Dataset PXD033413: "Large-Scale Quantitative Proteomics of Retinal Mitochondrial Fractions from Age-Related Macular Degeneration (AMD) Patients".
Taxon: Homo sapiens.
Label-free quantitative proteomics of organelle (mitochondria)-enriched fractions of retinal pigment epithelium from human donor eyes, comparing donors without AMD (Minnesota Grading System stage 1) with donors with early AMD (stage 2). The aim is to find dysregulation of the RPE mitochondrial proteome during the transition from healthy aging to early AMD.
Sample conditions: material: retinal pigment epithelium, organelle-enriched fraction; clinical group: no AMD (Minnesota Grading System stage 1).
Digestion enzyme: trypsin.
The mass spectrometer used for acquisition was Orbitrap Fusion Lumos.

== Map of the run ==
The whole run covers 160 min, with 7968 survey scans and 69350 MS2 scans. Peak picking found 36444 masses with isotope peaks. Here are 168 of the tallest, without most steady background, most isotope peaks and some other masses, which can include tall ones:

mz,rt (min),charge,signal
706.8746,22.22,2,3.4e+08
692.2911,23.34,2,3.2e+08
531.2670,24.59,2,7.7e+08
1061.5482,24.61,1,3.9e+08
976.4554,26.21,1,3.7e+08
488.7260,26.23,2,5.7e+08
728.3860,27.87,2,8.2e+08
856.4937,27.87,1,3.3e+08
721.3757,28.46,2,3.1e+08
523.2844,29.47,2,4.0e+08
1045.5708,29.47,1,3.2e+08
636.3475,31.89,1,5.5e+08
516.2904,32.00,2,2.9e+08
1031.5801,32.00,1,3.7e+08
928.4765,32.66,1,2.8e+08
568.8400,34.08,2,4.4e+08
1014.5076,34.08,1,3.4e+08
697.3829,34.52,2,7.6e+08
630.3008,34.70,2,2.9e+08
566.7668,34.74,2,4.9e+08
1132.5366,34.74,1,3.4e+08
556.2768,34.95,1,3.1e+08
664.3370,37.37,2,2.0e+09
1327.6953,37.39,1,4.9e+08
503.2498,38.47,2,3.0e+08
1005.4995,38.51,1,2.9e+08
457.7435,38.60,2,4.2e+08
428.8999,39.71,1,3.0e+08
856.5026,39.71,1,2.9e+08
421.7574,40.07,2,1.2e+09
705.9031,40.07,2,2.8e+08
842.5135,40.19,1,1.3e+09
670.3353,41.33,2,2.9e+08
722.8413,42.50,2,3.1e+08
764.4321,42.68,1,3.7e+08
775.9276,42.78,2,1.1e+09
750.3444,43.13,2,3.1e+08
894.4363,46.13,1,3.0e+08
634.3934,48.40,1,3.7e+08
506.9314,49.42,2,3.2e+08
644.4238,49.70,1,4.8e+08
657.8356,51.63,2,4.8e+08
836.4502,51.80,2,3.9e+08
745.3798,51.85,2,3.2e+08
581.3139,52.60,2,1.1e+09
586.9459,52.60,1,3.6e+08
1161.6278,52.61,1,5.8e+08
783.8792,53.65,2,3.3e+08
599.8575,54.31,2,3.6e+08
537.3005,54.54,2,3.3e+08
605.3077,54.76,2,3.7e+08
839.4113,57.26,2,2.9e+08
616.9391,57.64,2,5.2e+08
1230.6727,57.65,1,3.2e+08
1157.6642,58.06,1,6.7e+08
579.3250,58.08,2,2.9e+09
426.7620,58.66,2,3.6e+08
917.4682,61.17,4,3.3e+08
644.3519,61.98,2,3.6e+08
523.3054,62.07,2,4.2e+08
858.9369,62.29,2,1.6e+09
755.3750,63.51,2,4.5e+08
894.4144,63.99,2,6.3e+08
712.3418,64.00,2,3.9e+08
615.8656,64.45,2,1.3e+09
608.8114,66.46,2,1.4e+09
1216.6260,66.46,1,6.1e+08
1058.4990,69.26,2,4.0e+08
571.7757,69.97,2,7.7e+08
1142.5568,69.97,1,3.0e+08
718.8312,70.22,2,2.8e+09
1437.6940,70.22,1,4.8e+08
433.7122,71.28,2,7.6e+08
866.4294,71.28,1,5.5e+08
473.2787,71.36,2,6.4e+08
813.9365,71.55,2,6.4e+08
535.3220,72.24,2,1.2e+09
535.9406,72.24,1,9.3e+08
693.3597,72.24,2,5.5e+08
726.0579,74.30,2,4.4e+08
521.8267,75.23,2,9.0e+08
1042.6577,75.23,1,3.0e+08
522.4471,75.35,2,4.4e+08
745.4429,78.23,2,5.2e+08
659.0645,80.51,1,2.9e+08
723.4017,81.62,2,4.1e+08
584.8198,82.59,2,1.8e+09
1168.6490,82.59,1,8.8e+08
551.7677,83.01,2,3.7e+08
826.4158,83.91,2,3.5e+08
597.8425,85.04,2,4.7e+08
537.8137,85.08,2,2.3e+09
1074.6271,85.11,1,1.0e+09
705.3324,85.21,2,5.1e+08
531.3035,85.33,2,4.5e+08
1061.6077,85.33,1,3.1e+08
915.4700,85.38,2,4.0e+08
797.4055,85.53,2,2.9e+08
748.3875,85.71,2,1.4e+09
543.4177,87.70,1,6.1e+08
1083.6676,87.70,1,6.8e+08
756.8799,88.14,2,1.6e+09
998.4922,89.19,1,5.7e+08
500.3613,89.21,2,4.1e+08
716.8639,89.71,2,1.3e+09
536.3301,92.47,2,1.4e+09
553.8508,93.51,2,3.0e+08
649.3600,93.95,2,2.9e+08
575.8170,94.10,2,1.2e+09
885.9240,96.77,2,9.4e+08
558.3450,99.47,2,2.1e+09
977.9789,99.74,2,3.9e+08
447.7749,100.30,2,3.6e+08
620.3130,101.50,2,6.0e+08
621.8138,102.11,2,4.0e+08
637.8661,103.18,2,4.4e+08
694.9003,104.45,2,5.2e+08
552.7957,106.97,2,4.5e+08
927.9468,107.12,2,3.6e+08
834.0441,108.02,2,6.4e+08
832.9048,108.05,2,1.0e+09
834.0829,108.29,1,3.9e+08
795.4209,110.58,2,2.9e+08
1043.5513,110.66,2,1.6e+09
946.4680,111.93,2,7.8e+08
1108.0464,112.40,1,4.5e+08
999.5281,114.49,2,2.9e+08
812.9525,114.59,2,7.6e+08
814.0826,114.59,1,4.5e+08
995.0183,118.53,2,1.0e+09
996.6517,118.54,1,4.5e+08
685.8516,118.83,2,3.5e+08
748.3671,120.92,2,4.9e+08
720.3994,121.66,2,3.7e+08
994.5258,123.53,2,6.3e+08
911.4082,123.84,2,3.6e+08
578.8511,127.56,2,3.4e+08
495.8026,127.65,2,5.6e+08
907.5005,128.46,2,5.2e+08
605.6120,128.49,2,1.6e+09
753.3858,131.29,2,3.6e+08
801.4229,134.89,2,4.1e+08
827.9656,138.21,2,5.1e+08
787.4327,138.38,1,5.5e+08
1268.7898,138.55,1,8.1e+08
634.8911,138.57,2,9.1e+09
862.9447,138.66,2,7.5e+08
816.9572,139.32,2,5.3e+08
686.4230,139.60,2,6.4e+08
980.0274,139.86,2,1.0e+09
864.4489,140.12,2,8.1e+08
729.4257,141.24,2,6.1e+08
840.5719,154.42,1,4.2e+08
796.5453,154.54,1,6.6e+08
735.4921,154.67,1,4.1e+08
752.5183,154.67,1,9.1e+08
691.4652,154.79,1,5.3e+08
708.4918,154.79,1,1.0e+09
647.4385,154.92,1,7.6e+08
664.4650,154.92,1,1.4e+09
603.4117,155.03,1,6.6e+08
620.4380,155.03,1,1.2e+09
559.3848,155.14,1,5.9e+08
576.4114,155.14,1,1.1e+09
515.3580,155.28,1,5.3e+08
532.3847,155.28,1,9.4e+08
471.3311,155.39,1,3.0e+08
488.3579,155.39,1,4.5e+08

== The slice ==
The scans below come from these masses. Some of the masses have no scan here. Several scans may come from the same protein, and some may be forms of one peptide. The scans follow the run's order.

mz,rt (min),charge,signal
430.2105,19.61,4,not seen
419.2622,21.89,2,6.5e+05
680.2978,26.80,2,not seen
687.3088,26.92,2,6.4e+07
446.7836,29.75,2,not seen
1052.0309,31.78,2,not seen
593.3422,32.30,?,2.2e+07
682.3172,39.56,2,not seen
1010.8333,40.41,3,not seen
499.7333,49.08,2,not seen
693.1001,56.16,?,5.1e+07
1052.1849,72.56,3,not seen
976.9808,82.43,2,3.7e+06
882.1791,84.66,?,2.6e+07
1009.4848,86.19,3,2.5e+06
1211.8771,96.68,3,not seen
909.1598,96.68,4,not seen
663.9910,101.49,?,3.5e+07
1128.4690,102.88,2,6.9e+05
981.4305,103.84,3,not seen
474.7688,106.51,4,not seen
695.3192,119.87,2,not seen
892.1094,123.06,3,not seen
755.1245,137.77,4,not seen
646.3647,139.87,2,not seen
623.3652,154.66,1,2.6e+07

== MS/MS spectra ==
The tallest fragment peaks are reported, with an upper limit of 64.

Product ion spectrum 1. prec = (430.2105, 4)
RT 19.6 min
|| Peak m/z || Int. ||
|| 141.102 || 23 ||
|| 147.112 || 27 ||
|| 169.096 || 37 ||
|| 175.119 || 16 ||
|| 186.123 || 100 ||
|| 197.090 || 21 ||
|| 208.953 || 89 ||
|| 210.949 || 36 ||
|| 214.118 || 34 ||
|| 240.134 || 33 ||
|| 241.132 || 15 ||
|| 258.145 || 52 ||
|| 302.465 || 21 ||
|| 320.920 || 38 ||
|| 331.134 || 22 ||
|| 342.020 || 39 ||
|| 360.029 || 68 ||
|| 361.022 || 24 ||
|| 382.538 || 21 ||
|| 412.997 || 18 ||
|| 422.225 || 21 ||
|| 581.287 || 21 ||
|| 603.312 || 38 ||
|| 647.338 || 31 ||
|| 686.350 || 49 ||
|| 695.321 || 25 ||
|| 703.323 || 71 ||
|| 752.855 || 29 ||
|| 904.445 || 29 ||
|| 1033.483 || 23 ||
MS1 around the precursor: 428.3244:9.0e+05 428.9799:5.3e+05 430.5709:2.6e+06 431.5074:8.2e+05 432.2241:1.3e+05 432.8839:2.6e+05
Annotated peaks: {"y1 +K": 147.112, "y5": 647.338, "y7 +EQ": 904.445, "y8 +E": 1033.483, "y9 2+ +K": 581.287, "y11 2+ +DE": 703.323, "y12 2+ +V": 752.855, "b2 +VN": 214.118, "y2-H2O": 258.145, "b2-NH3": 197.090, "a2": 186.123}
Peptide call: VNVDEKEEQDQKEK
Match confidence: 99%
Source protein: Neurobeachin-like protein 1 (NBEAL1, Q6ZS30)

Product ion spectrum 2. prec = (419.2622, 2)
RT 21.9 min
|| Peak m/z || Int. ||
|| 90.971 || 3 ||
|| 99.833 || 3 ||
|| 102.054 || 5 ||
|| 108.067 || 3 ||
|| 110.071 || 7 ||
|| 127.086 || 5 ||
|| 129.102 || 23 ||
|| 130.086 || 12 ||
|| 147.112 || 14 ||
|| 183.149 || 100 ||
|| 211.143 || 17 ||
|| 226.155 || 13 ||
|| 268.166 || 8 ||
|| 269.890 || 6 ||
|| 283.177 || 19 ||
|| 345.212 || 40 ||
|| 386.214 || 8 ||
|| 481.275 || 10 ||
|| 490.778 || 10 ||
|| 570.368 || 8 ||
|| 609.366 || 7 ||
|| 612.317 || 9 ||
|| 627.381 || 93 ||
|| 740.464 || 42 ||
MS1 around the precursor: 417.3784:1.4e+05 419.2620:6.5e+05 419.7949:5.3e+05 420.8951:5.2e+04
Annotated peaks: {"y1 +K": 147.112, "y3 +PT": 345.212, "y6 +GPK": 627.381, "y7 +I": 740.464, "b2 +PI": 211.143, "b3 +G": 268.166, "y1-H2O": 129.102, "y1-NH3": 130.086, "y6-H2O": 609.366, "a2": 183.149, "internal PK": 226.155, "internal GPK": 283.177}
Peptide call: PIGPKPTK
Match confidence: 99%
Source protein: Monocarboxylate transporter 1 (SLC16A1, P53985)

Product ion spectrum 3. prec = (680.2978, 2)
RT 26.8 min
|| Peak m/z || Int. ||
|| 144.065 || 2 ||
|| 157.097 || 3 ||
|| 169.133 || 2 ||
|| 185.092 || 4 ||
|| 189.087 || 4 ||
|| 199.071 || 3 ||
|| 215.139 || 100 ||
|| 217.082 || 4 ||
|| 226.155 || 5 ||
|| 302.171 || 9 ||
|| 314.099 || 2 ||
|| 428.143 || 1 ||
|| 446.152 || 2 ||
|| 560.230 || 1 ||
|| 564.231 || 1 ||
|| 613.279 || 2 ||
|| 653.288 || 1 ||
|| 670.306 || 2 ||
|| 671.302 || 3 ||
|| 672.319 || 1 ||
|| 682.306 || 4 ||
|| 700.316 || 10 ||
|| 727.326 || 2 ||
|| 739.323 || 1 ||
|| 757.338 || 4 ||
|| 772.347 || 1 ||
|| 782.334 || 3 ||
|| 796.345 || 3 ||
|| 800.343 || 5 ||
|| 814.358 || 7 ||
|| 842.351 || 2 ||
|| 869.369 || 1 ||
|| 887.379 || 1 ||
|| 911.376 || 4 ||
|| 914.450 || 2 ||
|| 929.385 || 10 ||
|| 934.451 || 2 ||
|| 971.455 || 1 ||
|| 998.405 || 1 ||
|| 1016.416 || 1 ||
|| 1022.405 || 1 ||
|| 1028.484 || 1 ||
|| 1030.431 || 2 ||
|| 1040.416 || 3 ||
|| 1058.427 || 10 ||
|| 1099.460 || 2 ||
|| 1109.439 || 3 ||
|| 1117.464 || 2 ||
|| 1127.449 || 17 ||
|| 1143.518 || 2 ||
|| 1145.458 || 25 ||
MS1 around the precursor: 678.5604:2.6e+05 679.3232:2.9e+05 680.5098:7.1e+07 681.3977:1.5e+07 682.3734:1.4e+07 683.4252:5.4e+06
Annotated peaks: {"y2 +PV": 215.139, "y3 +S": 302.171, "y8": 914.450, "y10 +GG": 1028.484, "y11 +D": 1143.518, "b2 +DT": 217.082, "b5 +DGG": 446.152, "b7 +PK": 671.302, "b8 +E": 800.343, "b9 +E": 929.385, "b10 +E": 1058.427, "b11 +S": 1145.458, "b2-H2O": 199.071, "b3-H2O": 314.099, "b5-H2O": 428.143, "b7-H2O": 653.288, "b8-H2O": 782.334, "b9-H2O": 911.376, "b10-H2O": 1040.416, "b11-H2O": 1127.449, "b11-H2O 2+": 564.231, "a2": 189.087, "a8": 772.347, "a10": 1030.431, "a11": 1117.464, "internal SP-CO": 157.097, "internal SP": 185.092, "internal PK": 226.155, "internal PKEEE": 613.279, "internal PKEEES": 700.316}
Peptide call: DTDGGPKEEESPV
Match confidence: 99%
Source protein: Monocarboxylate transporter 1 (SLC16A1, P53985)

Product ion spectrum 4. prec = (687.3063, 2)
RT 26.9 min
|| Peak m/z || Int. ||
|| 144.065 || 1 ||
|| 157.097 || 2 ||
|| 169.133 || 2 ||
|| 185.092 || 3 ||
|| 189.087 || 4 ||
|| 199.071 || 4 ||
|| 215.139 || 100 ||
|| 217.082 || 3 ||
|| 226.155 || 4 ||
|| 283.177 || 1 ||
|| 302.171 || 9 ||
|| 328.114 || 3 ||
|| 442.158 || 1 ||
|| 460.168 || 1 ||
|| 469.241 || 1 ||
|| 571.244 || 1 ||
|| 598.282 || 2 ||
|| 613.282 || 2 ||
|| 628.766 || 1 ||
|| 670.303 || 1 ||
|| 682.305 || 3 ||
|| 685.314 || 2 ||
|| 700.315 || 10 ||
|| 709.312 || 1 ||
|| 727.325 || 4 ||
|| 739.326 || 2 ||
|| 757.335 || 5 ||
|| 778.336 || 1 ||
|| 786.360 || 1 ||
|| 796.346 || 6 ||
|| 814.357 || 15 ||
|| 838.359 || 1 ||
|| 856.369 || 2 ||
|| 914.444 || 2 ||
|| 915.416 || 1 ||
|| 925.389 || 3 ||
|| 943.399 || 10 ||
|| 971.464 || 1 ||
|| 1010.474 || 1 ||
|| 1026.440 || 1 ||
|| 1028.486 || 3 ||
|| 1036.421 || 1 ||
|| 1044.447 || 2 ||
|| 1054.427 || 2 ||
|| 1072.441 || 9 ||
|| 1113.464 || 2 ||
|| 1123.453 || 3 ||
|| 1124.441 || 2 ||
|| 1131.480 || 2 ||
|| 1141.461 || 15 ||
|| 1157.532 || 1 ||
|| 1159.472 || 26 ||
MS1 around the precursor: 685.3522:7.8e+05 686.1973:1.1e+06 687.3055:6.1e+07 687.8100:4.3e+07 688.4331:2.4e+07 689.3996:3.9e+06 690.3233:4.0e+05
Annotated peaks: none made
Peptide call: no confident match

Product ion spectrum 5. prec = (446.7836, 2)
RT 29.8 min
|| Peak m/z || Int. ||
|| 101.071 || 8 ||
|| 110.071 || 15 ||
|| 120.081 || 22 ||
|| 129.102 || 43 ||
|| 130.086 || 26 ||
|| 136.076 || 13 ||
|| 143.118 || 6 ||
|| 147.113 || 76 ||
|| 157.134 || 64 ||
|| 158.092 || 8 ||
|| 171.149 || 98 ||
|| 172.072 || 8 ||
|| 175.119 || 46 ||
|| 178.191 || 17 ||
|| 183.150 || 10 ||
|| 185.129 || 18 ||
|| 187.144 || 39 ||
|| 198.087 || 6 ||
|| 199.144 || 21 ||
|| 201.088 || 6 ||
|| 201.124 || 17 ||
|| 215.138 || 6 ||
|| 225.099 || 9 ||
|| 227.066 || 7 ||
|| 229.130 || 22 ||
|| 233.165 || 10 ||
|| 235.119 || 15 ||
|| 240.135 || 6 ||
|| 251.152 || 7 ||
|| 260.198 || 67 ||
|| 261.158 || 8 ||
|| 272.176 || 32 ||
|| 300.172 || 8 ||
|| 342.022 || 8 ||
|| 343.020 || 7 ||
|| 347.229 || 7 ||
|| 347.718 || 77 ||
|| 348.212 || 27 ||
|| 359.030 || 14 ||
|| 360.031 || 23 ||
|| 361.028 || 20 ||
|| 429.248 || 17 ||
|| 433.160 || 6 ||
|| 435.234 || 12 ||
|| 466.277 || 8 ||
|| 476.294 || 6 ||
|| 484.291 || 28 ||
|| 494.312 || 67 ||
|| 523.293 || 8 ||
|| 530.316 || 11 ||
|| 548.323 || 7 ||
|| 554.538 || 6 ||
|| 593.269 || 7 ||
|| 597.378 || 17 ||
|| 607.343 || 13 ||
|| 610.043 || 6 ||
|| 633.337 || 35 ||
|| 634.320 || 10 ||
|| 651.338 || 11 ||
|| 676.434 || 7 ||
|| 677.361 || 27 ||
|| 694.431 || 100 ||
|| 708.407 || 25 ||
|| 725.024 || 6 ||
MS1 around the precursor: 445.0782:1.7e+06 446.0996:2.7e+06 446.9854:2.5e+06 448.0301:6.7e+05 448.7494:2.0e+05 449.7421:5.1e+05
Annotated peaks: {"y1 +K": 147.113, "y2 +L": 260.198, "y3 +S": 347.229, "y4 +H": 484.291, "y5 +L": 597.378, "y6 +P": 694.431, "y6 2+": 347.718, "b2 +VV": 199.144, "y1-H2O": 129.102, "y1-NH3": 130.086, "y4-H2O": 466.277, "a2": 171.149, "internal PLHS": 435.234, "internal PLHSL": 548.323, "imm H": 110.071}
Peptide call: VVPLHSLK
Match confidence: 99%
Source protein: Prolyl endopeptidase (PREP, P48147)

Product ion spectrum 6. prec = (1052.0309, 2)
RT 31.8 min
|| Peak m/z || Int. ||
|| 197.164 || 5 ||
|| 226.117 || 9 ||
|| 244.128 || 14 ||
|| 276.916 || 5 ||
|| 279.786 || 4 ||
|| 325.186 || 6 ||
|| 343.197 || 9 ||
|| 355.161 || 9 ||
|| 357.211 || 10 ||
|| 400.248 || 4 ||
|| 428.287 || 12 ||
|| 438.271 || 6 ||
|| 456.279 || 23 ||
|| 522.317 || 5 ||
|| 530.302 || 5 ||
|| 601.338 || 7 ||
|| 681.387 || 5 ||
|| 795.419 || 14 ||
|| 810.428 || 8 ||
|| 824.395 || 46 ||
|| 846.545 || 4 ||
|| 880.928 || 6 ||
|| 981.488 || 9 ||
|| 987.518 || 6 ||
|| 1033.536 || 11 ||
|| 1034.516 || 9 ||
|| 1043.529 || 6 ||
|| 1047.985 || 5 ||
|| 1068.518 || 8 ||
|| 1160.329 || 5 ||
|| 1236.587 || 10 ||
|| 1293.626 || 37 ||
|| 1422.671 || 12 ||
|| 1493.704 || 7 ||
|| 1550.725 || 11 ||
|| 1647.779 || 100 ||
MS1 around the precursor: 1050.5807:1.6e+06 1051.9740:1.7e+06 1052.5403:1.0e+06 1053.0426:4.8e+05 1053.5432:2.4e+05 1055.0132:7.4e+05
Annotated peaks: {"y5": 530.302, "y6 +A": 601.338, "y8 +GH": 795.419, "y10 +GE": 981.488, "y11 +S": 1068.518, "y14 +GPA": 1293.626, "y15 +E": 1422.671, "y16 +A": 1493.704, "y17 +G": 1550.725, "y18 +P": 1647.779, "y18 2+": 824.395, "y19 2+ +L": 880.928, "b2 +KD": 244.128, "b3 +V": 343.197, "b4 +L": 456.279, "b7 +PGA": 681.387, "b8 +E": 810.428, "b2-H2O": 226.117, "b3-H2O": 325.186, "b4-H2O": 438.271, "a4": 428.287, "precursor-NH3 2+": 1043.529, "internal PGAE": 355.161}
Peptide call: KDVLPGAEGPASGEGHAGNLAR
Match confidence: 99%
Source protein: ATP-binding cassette sub-family A member 2 (ABCA2, Q9BZC7)

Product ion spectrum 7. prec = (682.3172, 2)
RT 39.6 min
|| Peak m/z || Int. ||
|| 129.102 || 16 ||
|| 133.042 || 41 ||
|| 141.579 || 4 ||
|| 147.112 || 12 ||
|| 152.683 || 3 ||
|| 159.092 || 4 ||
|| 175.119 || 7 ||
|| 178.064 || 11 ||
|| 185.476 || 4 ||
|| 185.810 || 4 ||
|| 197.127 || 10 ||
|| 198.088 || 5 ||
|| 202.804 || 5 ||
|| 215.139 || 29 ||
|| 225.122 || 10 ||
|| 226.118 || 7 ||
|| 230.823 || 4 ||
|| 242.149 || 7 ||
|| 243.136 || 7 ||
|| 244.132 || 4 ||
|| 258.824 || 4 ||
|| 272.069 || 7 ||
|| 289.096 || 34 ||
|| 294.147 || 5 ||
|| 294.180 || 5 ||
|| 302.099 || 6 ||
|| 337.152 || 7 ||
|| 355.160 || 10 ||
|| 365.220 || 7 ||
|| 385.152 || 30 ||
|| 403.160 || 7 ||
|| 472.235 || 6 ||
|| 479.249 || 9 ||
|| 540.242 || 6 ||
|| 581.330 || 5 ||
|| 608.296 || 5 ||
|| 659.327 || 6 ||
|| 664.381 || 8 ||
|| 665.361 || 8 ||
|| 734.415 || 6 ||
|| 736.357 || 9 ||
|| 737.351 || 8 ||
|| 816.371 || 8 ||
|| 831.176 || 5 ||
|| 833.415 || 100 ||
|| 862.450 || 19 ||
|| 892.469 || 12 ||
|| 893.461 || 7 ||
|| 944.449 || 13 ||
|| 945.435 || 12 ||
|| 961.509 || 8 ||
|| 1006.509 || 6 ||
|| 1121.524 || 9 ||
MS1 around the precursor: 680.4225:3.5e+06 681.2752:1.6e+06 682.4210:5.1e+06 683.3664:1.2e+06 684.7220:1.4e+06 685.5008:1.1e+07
Annotated peaks: {"y1 +K": 147.112, "y2 +F": 294.180, "y3 +A": 365.220, "y5 +EN": 608.296, "y7 +GA": 736.357, "y8 +P": 833.415, "y10 +C(+57.02)Q": 1121.524, "b2 +EL": 243.136, "b3 +C(+57.02)": 403.160, "y1-H2O": 129.102, "y9-NH3": 944.449, "y9-H2O 2+": 472.235, "b2-H2O": 225.122, "b3-H2O": 385.152, "a2": 215.139, "internal QP": 226.118, "internal C(+57.02)Q": 289.096, "internal PGAE": 355.160, "internal PGAENA": 540.242, "imm C(cam)": 133.042}
Peptide call: ELC(+57.02)QPGAENAFK
Match confidence: 99%
Source protein: Collectrin (CLTRN, Q9HBJ8)

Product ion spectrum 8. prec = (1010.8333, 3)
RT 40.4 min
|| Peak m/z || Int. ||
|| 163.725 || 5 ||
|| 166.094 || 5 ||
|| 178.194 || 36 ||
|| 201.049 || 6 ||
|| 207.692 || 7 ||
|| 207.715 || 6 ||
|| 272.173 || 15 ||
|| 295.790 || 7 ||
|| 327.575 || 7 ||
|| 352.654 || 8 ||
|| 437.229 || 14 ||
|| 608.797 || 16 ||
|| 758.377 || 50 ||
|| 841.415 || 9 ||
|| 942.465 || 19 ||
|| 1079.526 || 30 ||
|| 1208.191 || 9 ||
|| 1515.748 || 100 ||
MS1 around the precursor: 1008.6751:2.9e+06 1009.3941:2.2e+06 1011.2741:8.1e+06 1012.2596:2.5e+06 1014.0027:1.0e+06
Annotated peaks: none made
Peptide call: no reliable match

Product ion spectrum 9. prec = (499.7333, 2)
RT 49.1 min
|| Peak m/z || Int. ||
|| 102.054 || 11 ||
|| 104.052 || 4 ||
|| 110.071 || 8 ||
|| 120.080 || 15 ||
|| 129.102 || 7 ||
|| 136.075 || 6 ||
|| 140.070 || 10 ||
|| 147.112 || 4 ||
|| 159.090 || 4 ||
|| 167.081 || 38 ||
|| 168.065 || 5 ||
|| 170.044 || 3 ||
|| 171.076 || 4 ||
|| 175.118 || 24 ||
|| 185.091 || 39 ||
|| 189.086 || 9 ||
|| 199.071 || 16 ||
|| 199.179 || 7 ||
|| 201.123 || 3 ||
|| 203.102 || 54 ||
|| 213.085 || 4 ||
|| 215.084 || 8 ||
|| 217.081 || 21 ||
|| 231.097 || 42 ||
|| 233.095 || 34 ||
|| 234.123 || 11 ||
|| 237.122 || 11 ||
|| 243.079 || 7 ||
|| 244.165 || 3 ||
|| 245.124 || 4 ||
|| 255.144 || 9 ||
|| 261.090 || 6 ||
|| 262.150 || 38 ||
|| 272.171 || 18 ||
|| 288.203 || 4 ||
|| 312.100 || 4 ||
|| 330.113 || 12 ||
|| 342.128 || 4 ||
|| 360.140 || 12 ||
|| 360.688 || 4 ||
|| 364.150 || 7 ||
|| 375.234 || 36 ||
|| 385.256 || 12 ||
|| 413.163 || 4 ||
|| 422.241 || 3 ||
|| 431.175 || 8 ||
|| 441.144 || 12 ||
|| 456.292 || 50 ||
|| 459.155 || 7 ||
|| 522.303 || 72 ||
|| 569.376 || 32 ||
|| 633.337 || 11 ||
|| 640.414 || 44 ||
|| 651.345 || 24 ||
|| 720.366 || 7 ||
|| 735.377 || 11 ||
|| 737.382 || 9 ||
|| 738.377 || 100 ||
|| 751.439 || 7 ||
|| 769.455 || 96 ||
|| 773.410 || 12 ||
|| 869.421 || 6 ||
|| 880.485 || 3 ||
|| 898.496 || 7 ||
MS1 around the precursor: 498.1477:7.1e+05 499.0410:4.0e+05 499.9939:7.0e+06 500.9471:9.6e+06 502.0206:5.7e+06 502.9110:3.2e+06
Annotated peaks: {"y1 +R": 175.118, "y2 +S": 262.150, "y3 +L": 375.234, "y4 +F": 522.303, "y5 +E": 651.345, "y6 +S": 738.377, "y7 +M": 869.421, "b2 +EM": 261.090, "y2-NH3": 245.124, "y5-H2O": 633.337, "y6-H2O": 720.366, "y6-H2O 2+": 360.688, "b2-H2O": 243.079, "b3-H2O": 330.113, "b4-H2O": 459.155, "a1": 102.054, "a2": 233.095, "internal SEF": 364.150, "imm M": 104.052, "imm F": 120.080}
Peptide call: EMSEFLSR
Match confidence: 99%
Source protein: Unconventional myosin-VI (MYO6, Q9UM54)
Probably mixed in: TEEALALPR, 2+, precursor 500.28. Ions: b2 231.097, y2 272.171, b3 360.140, y3 385.256, b4 431.175, y4 456.292, y5 569.376, y6 640.414, y7 769.455, y8 898.496

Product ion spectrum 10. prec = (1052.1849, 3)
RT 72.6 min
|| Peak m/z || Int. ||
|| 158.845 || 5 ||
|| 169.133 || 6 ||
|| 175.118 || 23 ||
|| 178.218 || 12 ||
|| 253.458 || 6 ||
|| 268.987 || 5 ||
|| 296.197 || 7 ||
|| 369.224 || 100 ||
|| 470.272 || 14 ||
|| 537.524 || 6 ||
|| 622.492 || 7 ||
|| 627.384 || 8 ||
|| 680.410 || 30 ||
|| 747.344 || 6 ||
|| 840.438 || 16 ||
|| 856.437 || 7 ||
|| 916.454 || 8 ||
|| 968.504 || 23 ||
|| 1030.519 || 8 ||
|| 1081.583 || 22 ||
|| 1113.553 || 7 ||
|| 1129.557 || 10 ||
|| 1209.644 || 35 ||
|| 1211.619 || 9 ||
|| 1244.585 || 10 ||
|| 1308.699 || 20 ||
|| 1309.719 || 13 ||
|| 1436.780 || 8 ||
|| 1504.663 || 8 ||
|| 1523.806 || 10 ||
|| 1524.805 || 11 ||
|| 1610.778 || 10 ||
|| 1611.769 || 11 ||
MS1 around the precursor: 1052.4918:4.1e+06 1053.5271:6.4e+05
Annotated peaks: {"y1 +R": 175.118, "y3 +PP": 369.224, "y4 +T": 470.272, "y6 +PL": 680.410, "y7 +C(+57.02)": 840.438, "y8 +Q": 968.504, "y9 +L": 1081.583, "y10 +Q": 1209.644, "y11 +V": 1308.699, "y12 +Q": 1436.780, "y13 +S": 1523.806, "b6": 627.384, "b8 +C(+57.02)E": 916.454, "b11 +GGV": 1129.557, "b12 +D": 1244.585, "y13 iso1": 1524.805}
Peptide call: KVVSNVC(+57.02)EGGVDMQQSQVQLQC(+57.02)PLTPPR
Match confidence: 99%
Source protein: VPS10 domain-containing receptor SorCS2 (SORCS2, Q96PQ0)

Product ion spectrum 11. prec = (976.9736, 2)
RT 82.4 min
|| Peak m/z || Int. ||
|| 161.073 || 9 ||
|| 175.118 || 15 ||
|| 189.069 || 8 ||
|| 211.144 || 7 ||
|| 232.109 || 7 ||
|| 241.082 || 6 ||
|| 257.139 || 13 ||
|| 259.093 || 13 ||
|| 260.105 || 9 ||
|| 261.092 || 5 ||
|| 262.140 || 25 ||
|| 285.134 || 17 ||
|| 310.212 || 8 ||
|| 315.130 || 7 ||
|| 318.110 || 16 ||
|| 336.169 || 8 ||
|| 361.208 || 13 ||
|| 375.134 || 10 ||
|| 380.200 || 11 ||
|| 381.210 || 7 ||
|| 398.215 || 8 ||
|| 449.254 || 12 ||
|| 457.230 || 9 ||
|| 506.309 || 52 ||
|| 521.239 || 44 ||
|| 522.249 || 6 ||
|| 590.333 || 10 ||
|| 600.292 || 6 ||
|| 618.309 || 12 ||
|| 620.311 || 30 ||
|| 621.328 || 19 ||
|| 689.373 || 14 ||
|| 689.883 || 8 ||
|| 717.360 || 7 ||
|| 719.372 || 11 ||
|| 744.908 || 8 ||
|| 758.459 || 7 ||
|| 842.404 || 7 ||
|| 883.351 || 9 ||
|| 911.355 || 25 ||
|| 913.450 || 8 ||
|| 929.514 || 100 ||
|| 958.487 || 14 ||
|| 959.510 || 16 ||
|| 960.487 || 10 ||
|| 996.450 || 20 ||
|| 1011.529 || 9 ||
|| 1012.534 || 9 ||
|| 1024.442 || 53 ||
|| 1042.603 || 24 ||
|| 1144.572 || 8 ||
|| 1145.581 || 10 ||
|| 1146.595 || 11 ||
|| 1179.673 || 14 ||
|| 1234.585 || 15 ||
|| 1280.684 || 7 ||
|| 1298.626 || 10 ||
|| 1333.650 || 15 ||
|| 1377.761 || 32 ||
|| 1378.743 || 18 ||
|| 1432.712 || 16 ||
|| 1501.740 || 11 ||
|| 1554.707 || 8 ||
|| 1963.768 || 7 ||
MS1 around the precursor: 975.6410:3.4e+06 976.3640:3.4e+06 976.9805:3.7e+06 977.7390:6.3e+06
Annotated peaks: {"y2 +DK": 262.140, "y3 +V": 361.208, "y4 +C(+57.02)": 521.239, "y5 +V": 620.311, "y6 +V": 719.372, "y8 +PL": 929.514, "y9 +L": 1042.603, "y10 +H": 1179.673, "y10 2+": 590.333, "y11 +T": 1280.684, "y12 +P": 1377.761, "y12 2+": 689.373, "b2 +GM": 189.069, "b3 +E": 318.110, "b8": 911.355, "b9 +L": 1024.442, "b11 +PL": 1234.585, "b12 +V": 1333.650, "b13 +V": 1432.712, "y13-H2O 2+": 744.908, "a2": 161.073, "a9": 996.450, "internal LP": 211.144, "internal VC(+57.02)-CO": 232.109, "internal EE-H2O": 241.082, "internal EE": 259.093, "internal VC(+57.02)": 260.105, "internal ME": 261.092, "internal PLV": 310.212, "internal PTH": 336.169, "internal C(+57.02)VD": 375.134, "internal PTHL": 449.254}
Peptide call: GMEEEPTHLPLVVC(+57.02)VDK
Match confidence: 99%
Source protein: ATP-binding cassette sub-family A member 2 (ABCA2, Q9BZC7)

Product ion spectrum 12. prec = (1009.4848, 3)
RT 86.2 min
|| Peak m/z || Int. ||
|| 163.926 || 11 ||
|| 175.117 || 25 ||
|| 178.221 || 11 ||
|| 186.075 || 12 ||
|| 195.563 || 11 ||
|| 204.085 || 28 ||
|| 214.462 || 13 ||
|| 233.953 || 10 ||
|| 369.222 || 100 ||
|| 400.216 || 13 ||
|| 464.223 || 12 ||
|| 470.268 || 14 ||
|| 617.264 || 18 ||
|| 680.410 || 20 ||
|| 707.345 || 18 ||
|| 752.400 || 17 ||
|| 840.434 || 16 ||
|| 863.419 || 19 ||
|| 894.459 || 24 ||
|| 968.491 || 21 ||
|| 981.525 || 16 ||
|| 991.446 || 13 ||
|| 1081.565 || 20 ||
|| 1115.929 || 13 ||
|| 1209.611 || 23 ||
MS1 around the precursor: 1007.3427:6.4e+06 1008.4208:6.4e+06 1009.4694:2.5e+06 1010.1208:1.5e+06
Compared with scan 10, this peptide measures about 128.10 Da lighter. Shared peaks include scan 10's y1, y3, y4, y6, y7, y8 and y9.
Annotated peaks: {"y1 +R": 175.117, "y3 +PP": 369.222, "y4 +T": 470.268, "y6 +PL": 680.410, "y7 +C(+57.02)": 840.434, "y8 +Q": 968.491, "y9 +L": 1081.565, "b4": 400.216}
Peptide call: VVSNVC(+57.02)EGGVDMQQSQVQLQC(+57.02)PLTPPR
Match confidence: 90%
Source protein: VPS10 domain-containing receptor SorCS2 (SORCS2, Q96PQ0)

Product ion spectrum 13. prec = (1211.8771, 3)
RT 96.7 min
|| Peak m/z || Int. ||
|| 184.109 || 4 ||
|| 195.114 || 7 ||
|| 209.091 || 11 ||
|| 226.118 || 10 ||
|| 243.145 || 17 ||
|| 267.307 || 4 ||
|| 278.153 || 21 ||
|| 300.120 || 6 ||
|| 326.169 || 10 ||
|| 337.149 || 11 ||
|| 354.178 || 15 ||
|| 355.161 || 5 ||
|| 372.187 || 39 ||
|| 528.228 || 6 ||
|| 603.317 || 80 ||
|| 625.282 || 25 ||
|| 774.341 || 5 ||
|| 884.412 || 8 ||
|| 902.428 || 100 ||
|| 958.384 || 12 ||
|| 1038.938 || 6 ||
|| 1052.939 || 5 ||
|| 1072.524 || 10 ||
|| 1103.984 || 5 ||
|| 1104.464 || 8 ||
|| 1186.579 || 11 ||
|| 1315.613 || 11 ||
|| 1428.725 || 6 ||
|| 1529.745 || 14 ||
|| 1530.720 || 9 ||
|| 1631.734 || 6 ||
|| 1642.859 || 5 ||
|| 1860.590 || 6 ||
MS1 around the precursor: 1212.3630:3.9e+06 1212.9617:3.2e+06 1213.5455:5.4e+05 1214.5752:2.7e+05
Annotated peaks: {"y2 +MK": 278.153, "y5 +PLD": 603.317, "y8 +PSD": 902.428, "y10 +GI": 1072.524, "y11 +N": 1186.579, "y12 +E": 1315.613, "y13 +I": 1428.725, "y14 +T": 1529.745, "y15 +I": 1642.859, "y29 2+": 1631.734, "b2 +NK": 243.145, "b3 +E": 372.187, "b18 2+": 1052.939, "y8-H2O": 884.412, "b2-NH3": 226.118, "b3-H2O": 354.178, "b3-NH3": 355.161, "internal PSD": 300.120, "internal DPL": 326.169, "internal PSEVD": 528.228, "internal PSDPLD": 625.282}
Peptide call: NKEPSEVDDAEDKC(+57.02)ENMITIENGIPSDPLDMK
Match confidence: 90%
Source protein: Collectrin (CLTRN, Q9HBJ8)

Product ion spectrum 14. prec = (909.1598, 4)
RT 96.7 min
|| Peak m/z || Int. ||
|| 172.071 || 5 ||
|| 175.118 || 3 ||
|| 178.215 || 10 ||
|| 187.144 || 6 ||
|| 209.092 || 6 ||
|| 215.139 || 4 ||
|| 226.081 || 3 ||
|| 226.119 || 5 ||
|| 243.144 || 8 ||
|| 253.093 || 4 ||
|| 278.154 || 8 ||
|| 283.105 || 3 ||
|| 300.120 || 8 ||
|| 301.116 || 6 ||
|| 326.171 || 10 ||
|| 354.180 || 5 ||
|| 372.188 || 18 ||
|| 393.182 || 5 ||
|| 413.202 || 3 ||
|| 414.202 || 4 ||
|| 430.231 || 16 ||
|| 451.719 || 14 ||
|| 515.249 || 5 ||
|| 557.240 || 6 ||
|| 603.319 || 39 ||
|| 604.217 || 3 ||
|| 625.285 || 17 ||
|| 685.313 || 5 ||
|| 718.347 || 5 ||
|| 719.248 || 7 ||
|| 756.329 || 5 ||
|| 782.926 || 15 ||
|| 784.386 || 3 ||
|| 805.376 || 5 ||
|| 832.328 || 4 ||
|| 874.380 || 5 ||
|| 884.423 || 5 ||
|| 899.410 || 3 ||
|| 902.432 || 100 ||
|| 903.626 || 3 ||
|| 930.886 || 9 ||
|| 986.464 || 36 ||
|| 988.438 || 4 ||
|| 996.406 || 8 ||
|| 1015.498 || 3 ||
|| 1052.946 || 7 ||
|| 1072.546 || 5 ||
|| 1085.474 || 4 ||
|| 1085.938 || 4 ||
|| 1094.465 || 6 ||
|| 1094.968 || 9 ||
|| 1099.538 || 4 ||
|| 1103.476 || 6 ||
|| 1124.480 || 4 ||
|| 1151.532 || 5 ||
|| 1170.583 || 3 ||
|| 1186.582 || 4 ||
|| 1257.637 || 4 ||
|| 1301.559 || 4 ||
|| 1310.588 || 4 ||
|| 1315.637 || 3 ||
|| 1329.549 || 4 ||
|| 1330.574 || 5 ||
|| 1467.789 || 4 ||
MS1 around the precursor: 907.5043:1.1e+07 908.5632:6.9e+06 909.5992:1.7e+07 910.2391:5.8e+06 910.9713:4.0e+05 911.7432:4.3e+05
Same neutral mass as scan 13, in a different charge state and at about the same time. Recurring here: that scan's b3, b18 2+, y2, y5, y8, y10, y11 and y12.
Annotated peaks: {"y2 +MK": 278.154, "y3 +D": 393.182, "y5 +PL": 603.319, "y6 +D": 718.347, "y7 +S": 805.376, "y8 +P": 902.432, "y8 2+": 451.719, "y10 +GI": 1072.546, "y11 +N": 1186.582, "y12 +E": 1315.637, "y23 2+": 1310.588, "b2 +NK": 243.144, "b3 +E": 372.188, "b6 +PSE": 685.313, "b7 +V": 784.386, "b8 +D": 899.410, "b10 +DA": 1085.474, "b12 +ED": 1329.549, "b16 2+": 930.886, "b17 2+ +M": 996.406, "b18 2+ +I": 1052.946, "b19 2+ +T": 1103.476, "y8-H2O": 884.423, "b2-NH3": 226.119, "b3-H2O": 354.180, "b19-H2O 2+": 1094.465, "b19-NH3 2+": 1094.968, "b23-NH3 2+": 1301.559, "internal NG": 172.071, "internal IT-CO": 187.144, "internal IT": 215.139, "internal ENG-H2O": 283.105, "internal PSD": 300.120, "internal ENG": 301.116, "internal DPL": 326.171, "internal PSEV": 413.202, "internal IENG": 414.202, "internal PSDPLD": 625.285}
Peptide call: NKEPSEVDDAEDKC(+57.02)ENMITIENGIPSDPLDMK
Match confidence: 99%
Source protein: Collectrin (CLTRN, Q9HBJ8)

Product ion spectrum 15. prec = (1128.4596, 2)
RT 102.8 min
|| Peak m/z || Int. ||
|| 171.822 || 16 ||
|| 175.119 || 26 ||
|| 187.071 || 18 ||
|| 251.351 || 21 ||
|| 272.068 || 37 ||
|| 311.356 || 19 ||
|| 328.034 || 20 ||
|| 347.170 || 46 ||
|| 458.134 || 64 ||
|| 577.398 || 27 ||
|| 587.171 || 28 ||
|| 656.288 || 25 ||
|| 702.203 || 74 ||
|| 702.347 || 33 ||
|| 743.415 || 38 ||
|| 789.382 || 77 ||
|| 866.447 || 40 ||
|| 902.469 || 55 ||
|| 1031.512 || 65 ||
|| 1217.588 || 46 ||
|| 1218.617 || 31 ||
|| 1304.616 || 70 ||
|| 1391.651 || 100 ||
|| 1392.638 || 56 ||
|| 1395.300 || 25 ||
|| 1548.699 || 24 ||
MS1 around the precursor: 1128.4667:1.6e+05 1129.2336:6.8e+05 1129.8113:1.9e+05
Annotated peaks: {"y1 +R": 175.119, "y3 +GD": 347.170, "y6 +NLQ": 702.347, "y7 +S": 789.382, "y8 +L": 902.469, "y9 +E": 1031.512, "y10 +W": 1217.588, "y11 +S": 1304.616, "y12 +S": 1391.651, "b2 +(-17.03)-QC(+57.02)": 272.068, "b4 +GE": 458.134, "b5 +E": 587.171, "b6 +D": 702.203, "internal GE": 187.071}
Peptide call: (-17.03)-QC(+57.02)GEEDYSSWELSNLQGDR
Match confidence: 99%
Source protein: VPS10 domain-containing receptor SorCS2 (SORCS2, Q96PQ0)

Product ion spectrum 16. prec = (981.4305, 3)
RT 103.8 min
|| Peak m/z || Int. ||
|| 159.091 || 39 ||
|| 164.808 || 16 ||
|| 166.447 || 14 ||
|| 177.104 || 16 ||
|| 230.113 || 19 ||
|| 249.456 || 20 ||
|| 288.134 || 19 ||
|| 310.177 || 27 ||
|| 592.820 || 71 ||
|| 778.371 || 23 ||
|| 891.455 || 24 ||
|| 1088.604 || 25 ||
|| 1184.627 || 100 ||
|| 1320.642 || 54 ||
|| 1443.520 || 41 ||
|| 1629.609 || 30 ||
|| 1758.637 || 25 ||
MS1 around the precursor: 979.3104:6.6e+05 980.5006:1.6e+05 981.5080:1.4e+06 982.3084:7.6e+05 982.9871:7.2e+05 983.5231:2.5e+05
Annotated peaks: {"y2 +YK": 310.177, "y6": 778.371, "y7 +I": 891.455, "y10 +PPV": 1184.627, "y10 2+": 592.820, "b12": 1443.520, "b13 +W": 1629.609, "b14 +E": 1758.637, "imm W": 159.091}
Peptide call: KPEDWD(-18.01)EEMDGEWEPPVIQNPEYK
Match confidence: 10%
Other contenders: KPEDWDEEMD(-18.01)GEWEPPVIQNPEYK, probability 10%; KPED(-18.01)WDEEMDGEWEPPVIQNPEYK, probability 10%
The fragments leave the site open.
Source protein: Calreticulin (CALR, P27797), if the peptide is right

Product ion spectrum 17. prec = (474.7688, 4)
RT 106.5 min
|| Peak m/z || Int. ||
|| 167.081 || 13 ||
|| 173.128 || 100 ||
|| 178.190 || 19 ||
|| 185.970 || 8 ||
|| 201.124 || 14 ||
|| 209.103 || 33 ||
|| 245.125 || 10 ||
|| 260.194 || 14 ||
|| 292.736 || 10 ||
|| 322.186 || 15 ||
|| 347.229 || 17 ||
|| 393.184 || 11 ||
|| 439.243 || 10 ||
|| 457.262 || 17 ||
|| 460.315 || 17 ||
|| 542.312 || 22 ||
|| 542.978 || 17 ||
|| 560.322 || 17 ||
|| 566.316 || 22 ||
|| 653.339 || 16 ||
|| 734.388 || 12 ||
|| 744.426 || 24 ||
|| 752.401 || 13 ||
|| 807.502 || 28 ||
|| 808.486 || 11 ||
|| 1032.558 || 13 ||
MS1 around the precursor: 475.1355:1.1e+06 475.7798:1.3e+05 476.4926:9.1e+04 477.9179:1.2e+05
Annotated peaks: {"y2 +LK": 260.194, "y3 +S": 347.229, "y4 +L": 460.315, "y7 +SFI": 807.502, "y13 2+": 744.426, "y14 3+ +H": 542.312, "b2 +SL": 201.124, "b7": 752.401, "b7-H2O": 734.388, "b12-H2O 2+": 653.339, "a2": 173.128, "internal AH": 209.103}
Peptide call: SLAHLETLSHSFILSLK
Match confidence: 99%
Source protein: NBAS subunit of NRZ tethering complex (NBAS, A2RRP1)

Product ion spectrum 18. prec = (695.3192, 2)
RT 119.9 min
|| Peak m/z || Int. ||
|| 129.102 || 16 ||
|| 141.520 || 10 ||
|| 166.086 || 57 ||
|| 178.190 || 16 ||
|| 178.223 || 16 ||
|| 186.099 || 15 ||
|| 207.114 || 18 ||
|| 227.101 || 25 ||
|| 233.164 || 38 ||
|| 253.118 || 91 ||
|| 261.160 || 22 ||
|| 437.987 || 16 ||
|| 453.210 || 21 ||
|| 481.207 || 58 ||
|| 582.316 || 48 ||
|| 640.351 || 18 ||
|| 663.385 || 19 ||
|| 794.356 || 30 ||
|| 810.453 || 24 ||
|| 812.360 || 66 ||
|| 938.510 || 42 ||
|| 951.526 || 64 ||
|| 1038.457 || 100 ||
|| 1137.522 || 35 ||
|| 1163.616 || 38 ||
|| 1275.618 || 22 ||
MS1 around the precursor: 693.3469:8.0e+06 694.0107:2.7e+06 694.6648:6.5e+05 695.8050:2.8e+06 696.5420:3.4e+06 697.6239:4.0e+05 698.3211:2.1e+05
Annotated peaks: {"y1 +F": 166.086, "y2 +S": 253.118, "b4": 481.207, "b7 +PSF": 812.360, "b9 +PE": 1038.457, "b10 +V": 1137.522, "b7-H2O": 794.356, "a4": 453.210, "internal PE": 227.101}
Peptide call: DDLHPSFPEVSF
Match confidence: 90%
Source protein: Insulin receptor (INSR, P06213)

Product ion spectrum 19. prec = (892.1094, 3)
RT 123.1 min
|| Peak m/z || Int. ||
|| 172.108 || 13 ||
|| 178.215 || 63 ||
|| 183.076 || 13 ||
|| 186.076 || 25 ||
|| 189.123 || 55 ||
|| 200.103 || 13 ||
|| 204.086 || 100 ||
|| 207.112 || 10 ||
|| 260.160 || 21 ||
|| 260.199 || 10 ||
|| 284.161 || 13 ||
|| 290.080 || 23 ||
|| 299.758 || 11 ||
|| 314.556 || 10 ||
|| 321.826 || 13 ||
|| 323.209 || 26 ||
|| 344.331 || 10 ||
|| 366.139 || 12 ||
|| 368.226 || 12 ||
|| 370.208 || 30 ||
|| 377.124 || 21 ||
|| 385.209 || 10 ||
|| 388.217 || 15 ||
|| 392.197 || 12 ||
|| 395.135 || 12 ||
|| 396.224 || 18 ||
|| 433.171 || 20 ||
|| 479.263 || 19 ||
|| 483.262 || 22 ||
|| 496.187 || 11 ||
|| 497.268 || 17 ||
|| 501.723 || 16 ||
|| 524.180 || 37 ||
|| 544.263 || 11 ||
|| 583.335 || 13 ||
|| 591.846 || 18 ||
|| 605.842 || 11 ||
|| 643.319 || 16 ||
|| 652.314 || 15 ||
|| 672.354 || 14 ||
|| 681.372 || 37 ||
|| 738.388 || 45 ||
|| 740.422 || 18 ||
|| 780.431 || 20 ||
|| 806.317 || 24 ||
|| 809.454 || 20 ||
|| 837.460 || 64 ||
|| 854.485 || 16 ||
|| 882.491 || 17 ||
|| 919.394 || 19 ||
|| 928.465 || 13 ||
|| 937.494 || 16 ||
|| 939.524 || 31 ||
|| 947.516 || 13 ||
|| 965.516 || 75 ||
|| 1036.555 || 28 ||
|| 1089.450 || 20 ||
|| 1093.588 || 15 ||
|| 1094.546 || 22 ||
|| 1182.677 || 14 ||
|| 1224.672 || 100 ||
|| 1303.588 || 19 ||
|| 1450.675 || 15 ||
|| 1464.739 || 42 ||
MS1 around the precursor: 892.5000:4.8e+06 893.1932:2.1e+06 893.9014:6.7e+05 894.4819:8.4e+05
Annotated peaks: {"y2 +GL": 189.123, "y3 +A": 260.160, "y4 +Q": 388.217, "y13": 1224.672, "b3 +FSC(+57.02)": 395.135, "b4 +E": 524.180, "b8": 806.317, "b9 +L": 919.394, "y4-H2O": 370.208, "b3-H2O": 377.124, "b13-H2O": 1303.588, "a2": 207.112, "a4": 496.187, "internal PPK": 323.209, "internal PAGGL": 396.224, "internal PAGGLT": 497.268}
Peptide call: FSC(+57.02)EPAGGLTSLTEPPKGPGFGVQAGL
Match confidence: 90%
Source protein: NADH dehydrogenase [ubiquinone] flavoprotein 2, mitochondrial (NDUFV2, P19404)

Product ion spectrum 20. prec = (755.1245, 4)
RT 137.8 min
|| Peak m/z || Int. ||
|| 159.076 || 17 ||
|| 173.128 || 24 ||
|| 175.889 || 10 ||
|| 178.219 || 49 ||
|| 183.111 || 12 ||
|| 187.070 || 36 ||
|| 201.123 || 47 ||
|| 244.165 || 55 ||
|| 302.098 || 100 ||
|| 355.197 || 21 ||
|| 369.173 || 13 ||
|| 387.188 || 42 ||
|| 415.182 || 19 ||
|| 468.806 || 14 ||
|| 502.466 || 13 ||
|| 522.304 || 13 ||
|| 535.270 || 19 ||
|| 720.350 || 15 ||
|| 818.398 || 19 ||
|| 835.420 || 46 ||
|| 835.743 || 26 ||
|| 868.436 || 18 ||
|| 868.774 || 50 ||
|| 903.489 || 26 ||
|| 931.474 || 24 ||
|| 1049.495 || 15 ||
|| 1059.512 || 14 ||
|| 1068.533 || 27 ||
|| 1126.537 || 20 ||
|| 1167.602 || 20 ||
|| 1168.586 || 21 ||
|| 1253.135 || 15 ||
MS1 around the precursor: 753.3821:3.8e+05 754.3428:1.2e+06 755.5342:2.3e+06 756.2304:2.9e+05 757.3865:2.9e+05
Annotated peaks: {"y2 +PK": 244.165, "y6": 818.398, "y7 +L": 931.474, "y8 +H": 1068.533, "y9 +V": 1167.602, "y21 3+": 835.420, "b2 +AD": 187.070, "b3 +D": 302.098, "b4 +I": 415.182, "b9": 868.436, "y3-H2O": 355.197, "a2": 159.076, "a4": 387.188, "internal VT-CO": 173.128, "internal VT-H2O": 183.111, "internal VT": 201.123}
Peptide call: ADDIVGPVTHEIFENNVVHLMWQEPK
Match confidence: 90%
Source protein: Insulin receptor (INSR, P06213)

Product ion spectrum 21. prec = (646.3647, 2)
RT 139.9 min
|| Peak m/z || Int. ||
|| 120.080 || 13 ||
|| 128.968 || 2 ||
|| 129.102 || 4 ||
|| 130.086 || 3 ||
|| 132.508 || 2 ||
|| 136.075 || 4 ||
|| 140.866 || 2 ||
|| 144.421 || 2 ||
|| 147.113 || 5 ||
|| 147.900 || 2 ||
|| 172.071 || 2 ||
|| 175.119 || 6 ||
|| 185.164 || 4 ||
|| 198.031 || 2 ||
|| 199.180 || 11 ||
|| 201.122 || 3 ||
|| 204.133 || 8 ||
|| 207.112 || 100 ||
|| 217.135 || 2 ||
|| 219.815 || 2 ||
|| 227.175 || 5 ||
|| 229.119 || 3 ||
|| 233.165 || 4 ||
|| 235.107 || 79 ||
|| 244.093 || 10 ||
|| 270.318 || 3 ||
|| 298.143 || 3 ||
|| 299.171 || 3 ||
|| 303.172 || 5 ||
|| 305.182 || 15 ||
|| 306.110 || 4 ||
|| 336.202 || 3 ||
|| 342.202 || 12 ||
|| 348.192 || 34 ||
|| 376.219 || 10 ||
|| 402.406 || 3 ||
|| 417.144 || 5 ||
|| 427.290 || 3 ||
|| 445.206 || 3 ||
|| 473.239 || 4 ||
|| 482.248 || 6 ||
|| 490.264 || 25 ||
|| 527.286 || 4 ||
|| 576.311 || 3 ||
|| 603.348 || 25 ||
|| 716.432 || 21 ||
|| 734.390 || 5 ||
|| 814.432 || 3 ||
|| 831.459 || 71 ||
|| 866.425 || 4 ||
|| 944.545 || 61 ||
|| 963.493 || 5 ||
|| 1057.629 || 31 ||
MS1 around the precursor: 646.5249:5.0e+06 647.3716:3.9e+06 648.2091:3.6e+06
Annotated peaks: {"y1 +K": 147.113, "y2 +G": 204.133, "y3 +T": 305.182, "y4 +A": 376.219, "y5 +N": 490.264, "y6 +L": 603.348, "y7 +L": 716.432, "y8 +D": 831.459, "y9 +L": 944.545, "y10 +L": 1057.629, "b2 +SF": 235.107, "b3 +L": 348.192, "y1-H2O": 129.102, "y1-NH3": 130.086, "y5-NH3": 473.239, "y8-NH3": 814.432, "a2": 207.112, "internal LL-CO": 199.180, "internal LD-CO": 201.122, "internal LL": 227.175, "internal LD": 229.119, "internal LNA": 299.171, "internal LLD": 342.202, "imm F": 120.080}
Peptide call: SFLLDLLNATGK
Match confidence: 99%
Source protein: ATP-dependent RNA helicase DDX3X (DDX3X, O00571)

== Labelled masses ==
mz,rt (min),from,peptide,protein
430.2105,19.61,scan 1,VNVDEKEEQDQKEK,NBEAL1
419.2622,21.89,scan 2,PIGPKPTK,SLC16A1
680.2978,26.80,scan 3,DTDGGPKEEESPV,SLC16A1
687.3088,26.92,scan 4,unassigned,-
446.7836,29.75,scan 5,VVPLHSLK,PREP
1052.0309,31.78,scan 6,KDVLPGAEGPASGEGHAGNLAR,ABCA2
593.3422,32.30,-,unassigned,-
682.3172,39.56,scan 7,ELC(+57.02)QPGAENAFK,CLTRN
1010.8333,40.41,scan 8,unassigned,-
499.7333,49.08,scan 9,EMSEFLSR,MYO6
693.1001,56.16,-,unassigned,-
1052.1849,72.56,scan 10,KVVSNVC(+57.02)EGGVDMQQSQVQLQC(+57.02)PLTPPR,SORCS2
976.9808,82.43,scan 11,GMEEEPTHLPLVVC(+57.02)VDK,ABCA2
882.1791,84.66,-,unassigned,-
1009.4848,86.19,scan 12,VVSNVC(+57.02)EGGVDMQQSQVQLQC(+57.02)PLTPPR,SORCS2
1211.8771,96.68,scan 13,NKEPSEVDDAEDKC(+57.02)ENMITIENGIPSDPLDMK,CLTRN
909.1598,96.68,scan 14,NKEPSEVDDAEDKC(+57.02)ENMITIENGIPSDPLDMK,CLTRN
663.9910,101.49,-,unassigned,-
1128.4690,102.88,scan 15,(-17.03)-QC(+57.02)GEEDYSSWELSNLQGDR,SORCS2
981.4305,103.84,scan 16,KPEDWD(-18.01)EEMDGEWEPPVIQNPEYK (only a guess),"CALR, if the peptide is right"
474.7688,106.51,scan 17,SLAHLETLSHSFILSLK,NBAS
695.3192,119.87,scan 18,DDLHPSFPEVSF,INSR
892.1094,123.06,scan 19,FSC(+57.02)EPAGGLTSLTEPPKGPGFGVQAGL,NDUFV2
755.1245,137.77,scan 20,ADDIVGPVTHEIFENNVVHLMWQEPK,INSR
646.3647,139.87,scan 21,SFLLDLLNATGK,DDX3X
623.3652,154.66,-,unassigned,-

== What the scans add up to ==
- Scans 2 and 3: 2 peptides of Monocarboxylate transporter 1 (SLC16A1, P53985). These scans cover residues 197-204 and 488-500 of its 500 residues.
- Scans 6 and 11: 2 peptides of ATP-binding cassette sub-family A member 2 (ABCA2, Q9BZC7). These scans cover residues 978-994 and 1340-1361 of its 2435 residues.
- Scans 7, 13 and 14: 2 peptides of Collectrin (CLTRN, Q9HBJ8). These scans cover residues 15-26 and 173-204 of its 222 residues.
- Scans 10, 12 and 15: 3 peptides of VPS10 domain-containing receptor SorCS2 (SORCS2, Q96PQ0). These scans cover residues 648-666 and 754-781 of its 1159 residues.
- Scans 18 and 20: 2 peptides of Insulin receptor (INSR, P06213). These scans cover residues 850-875 and 1292-1303 of its 1382 residues.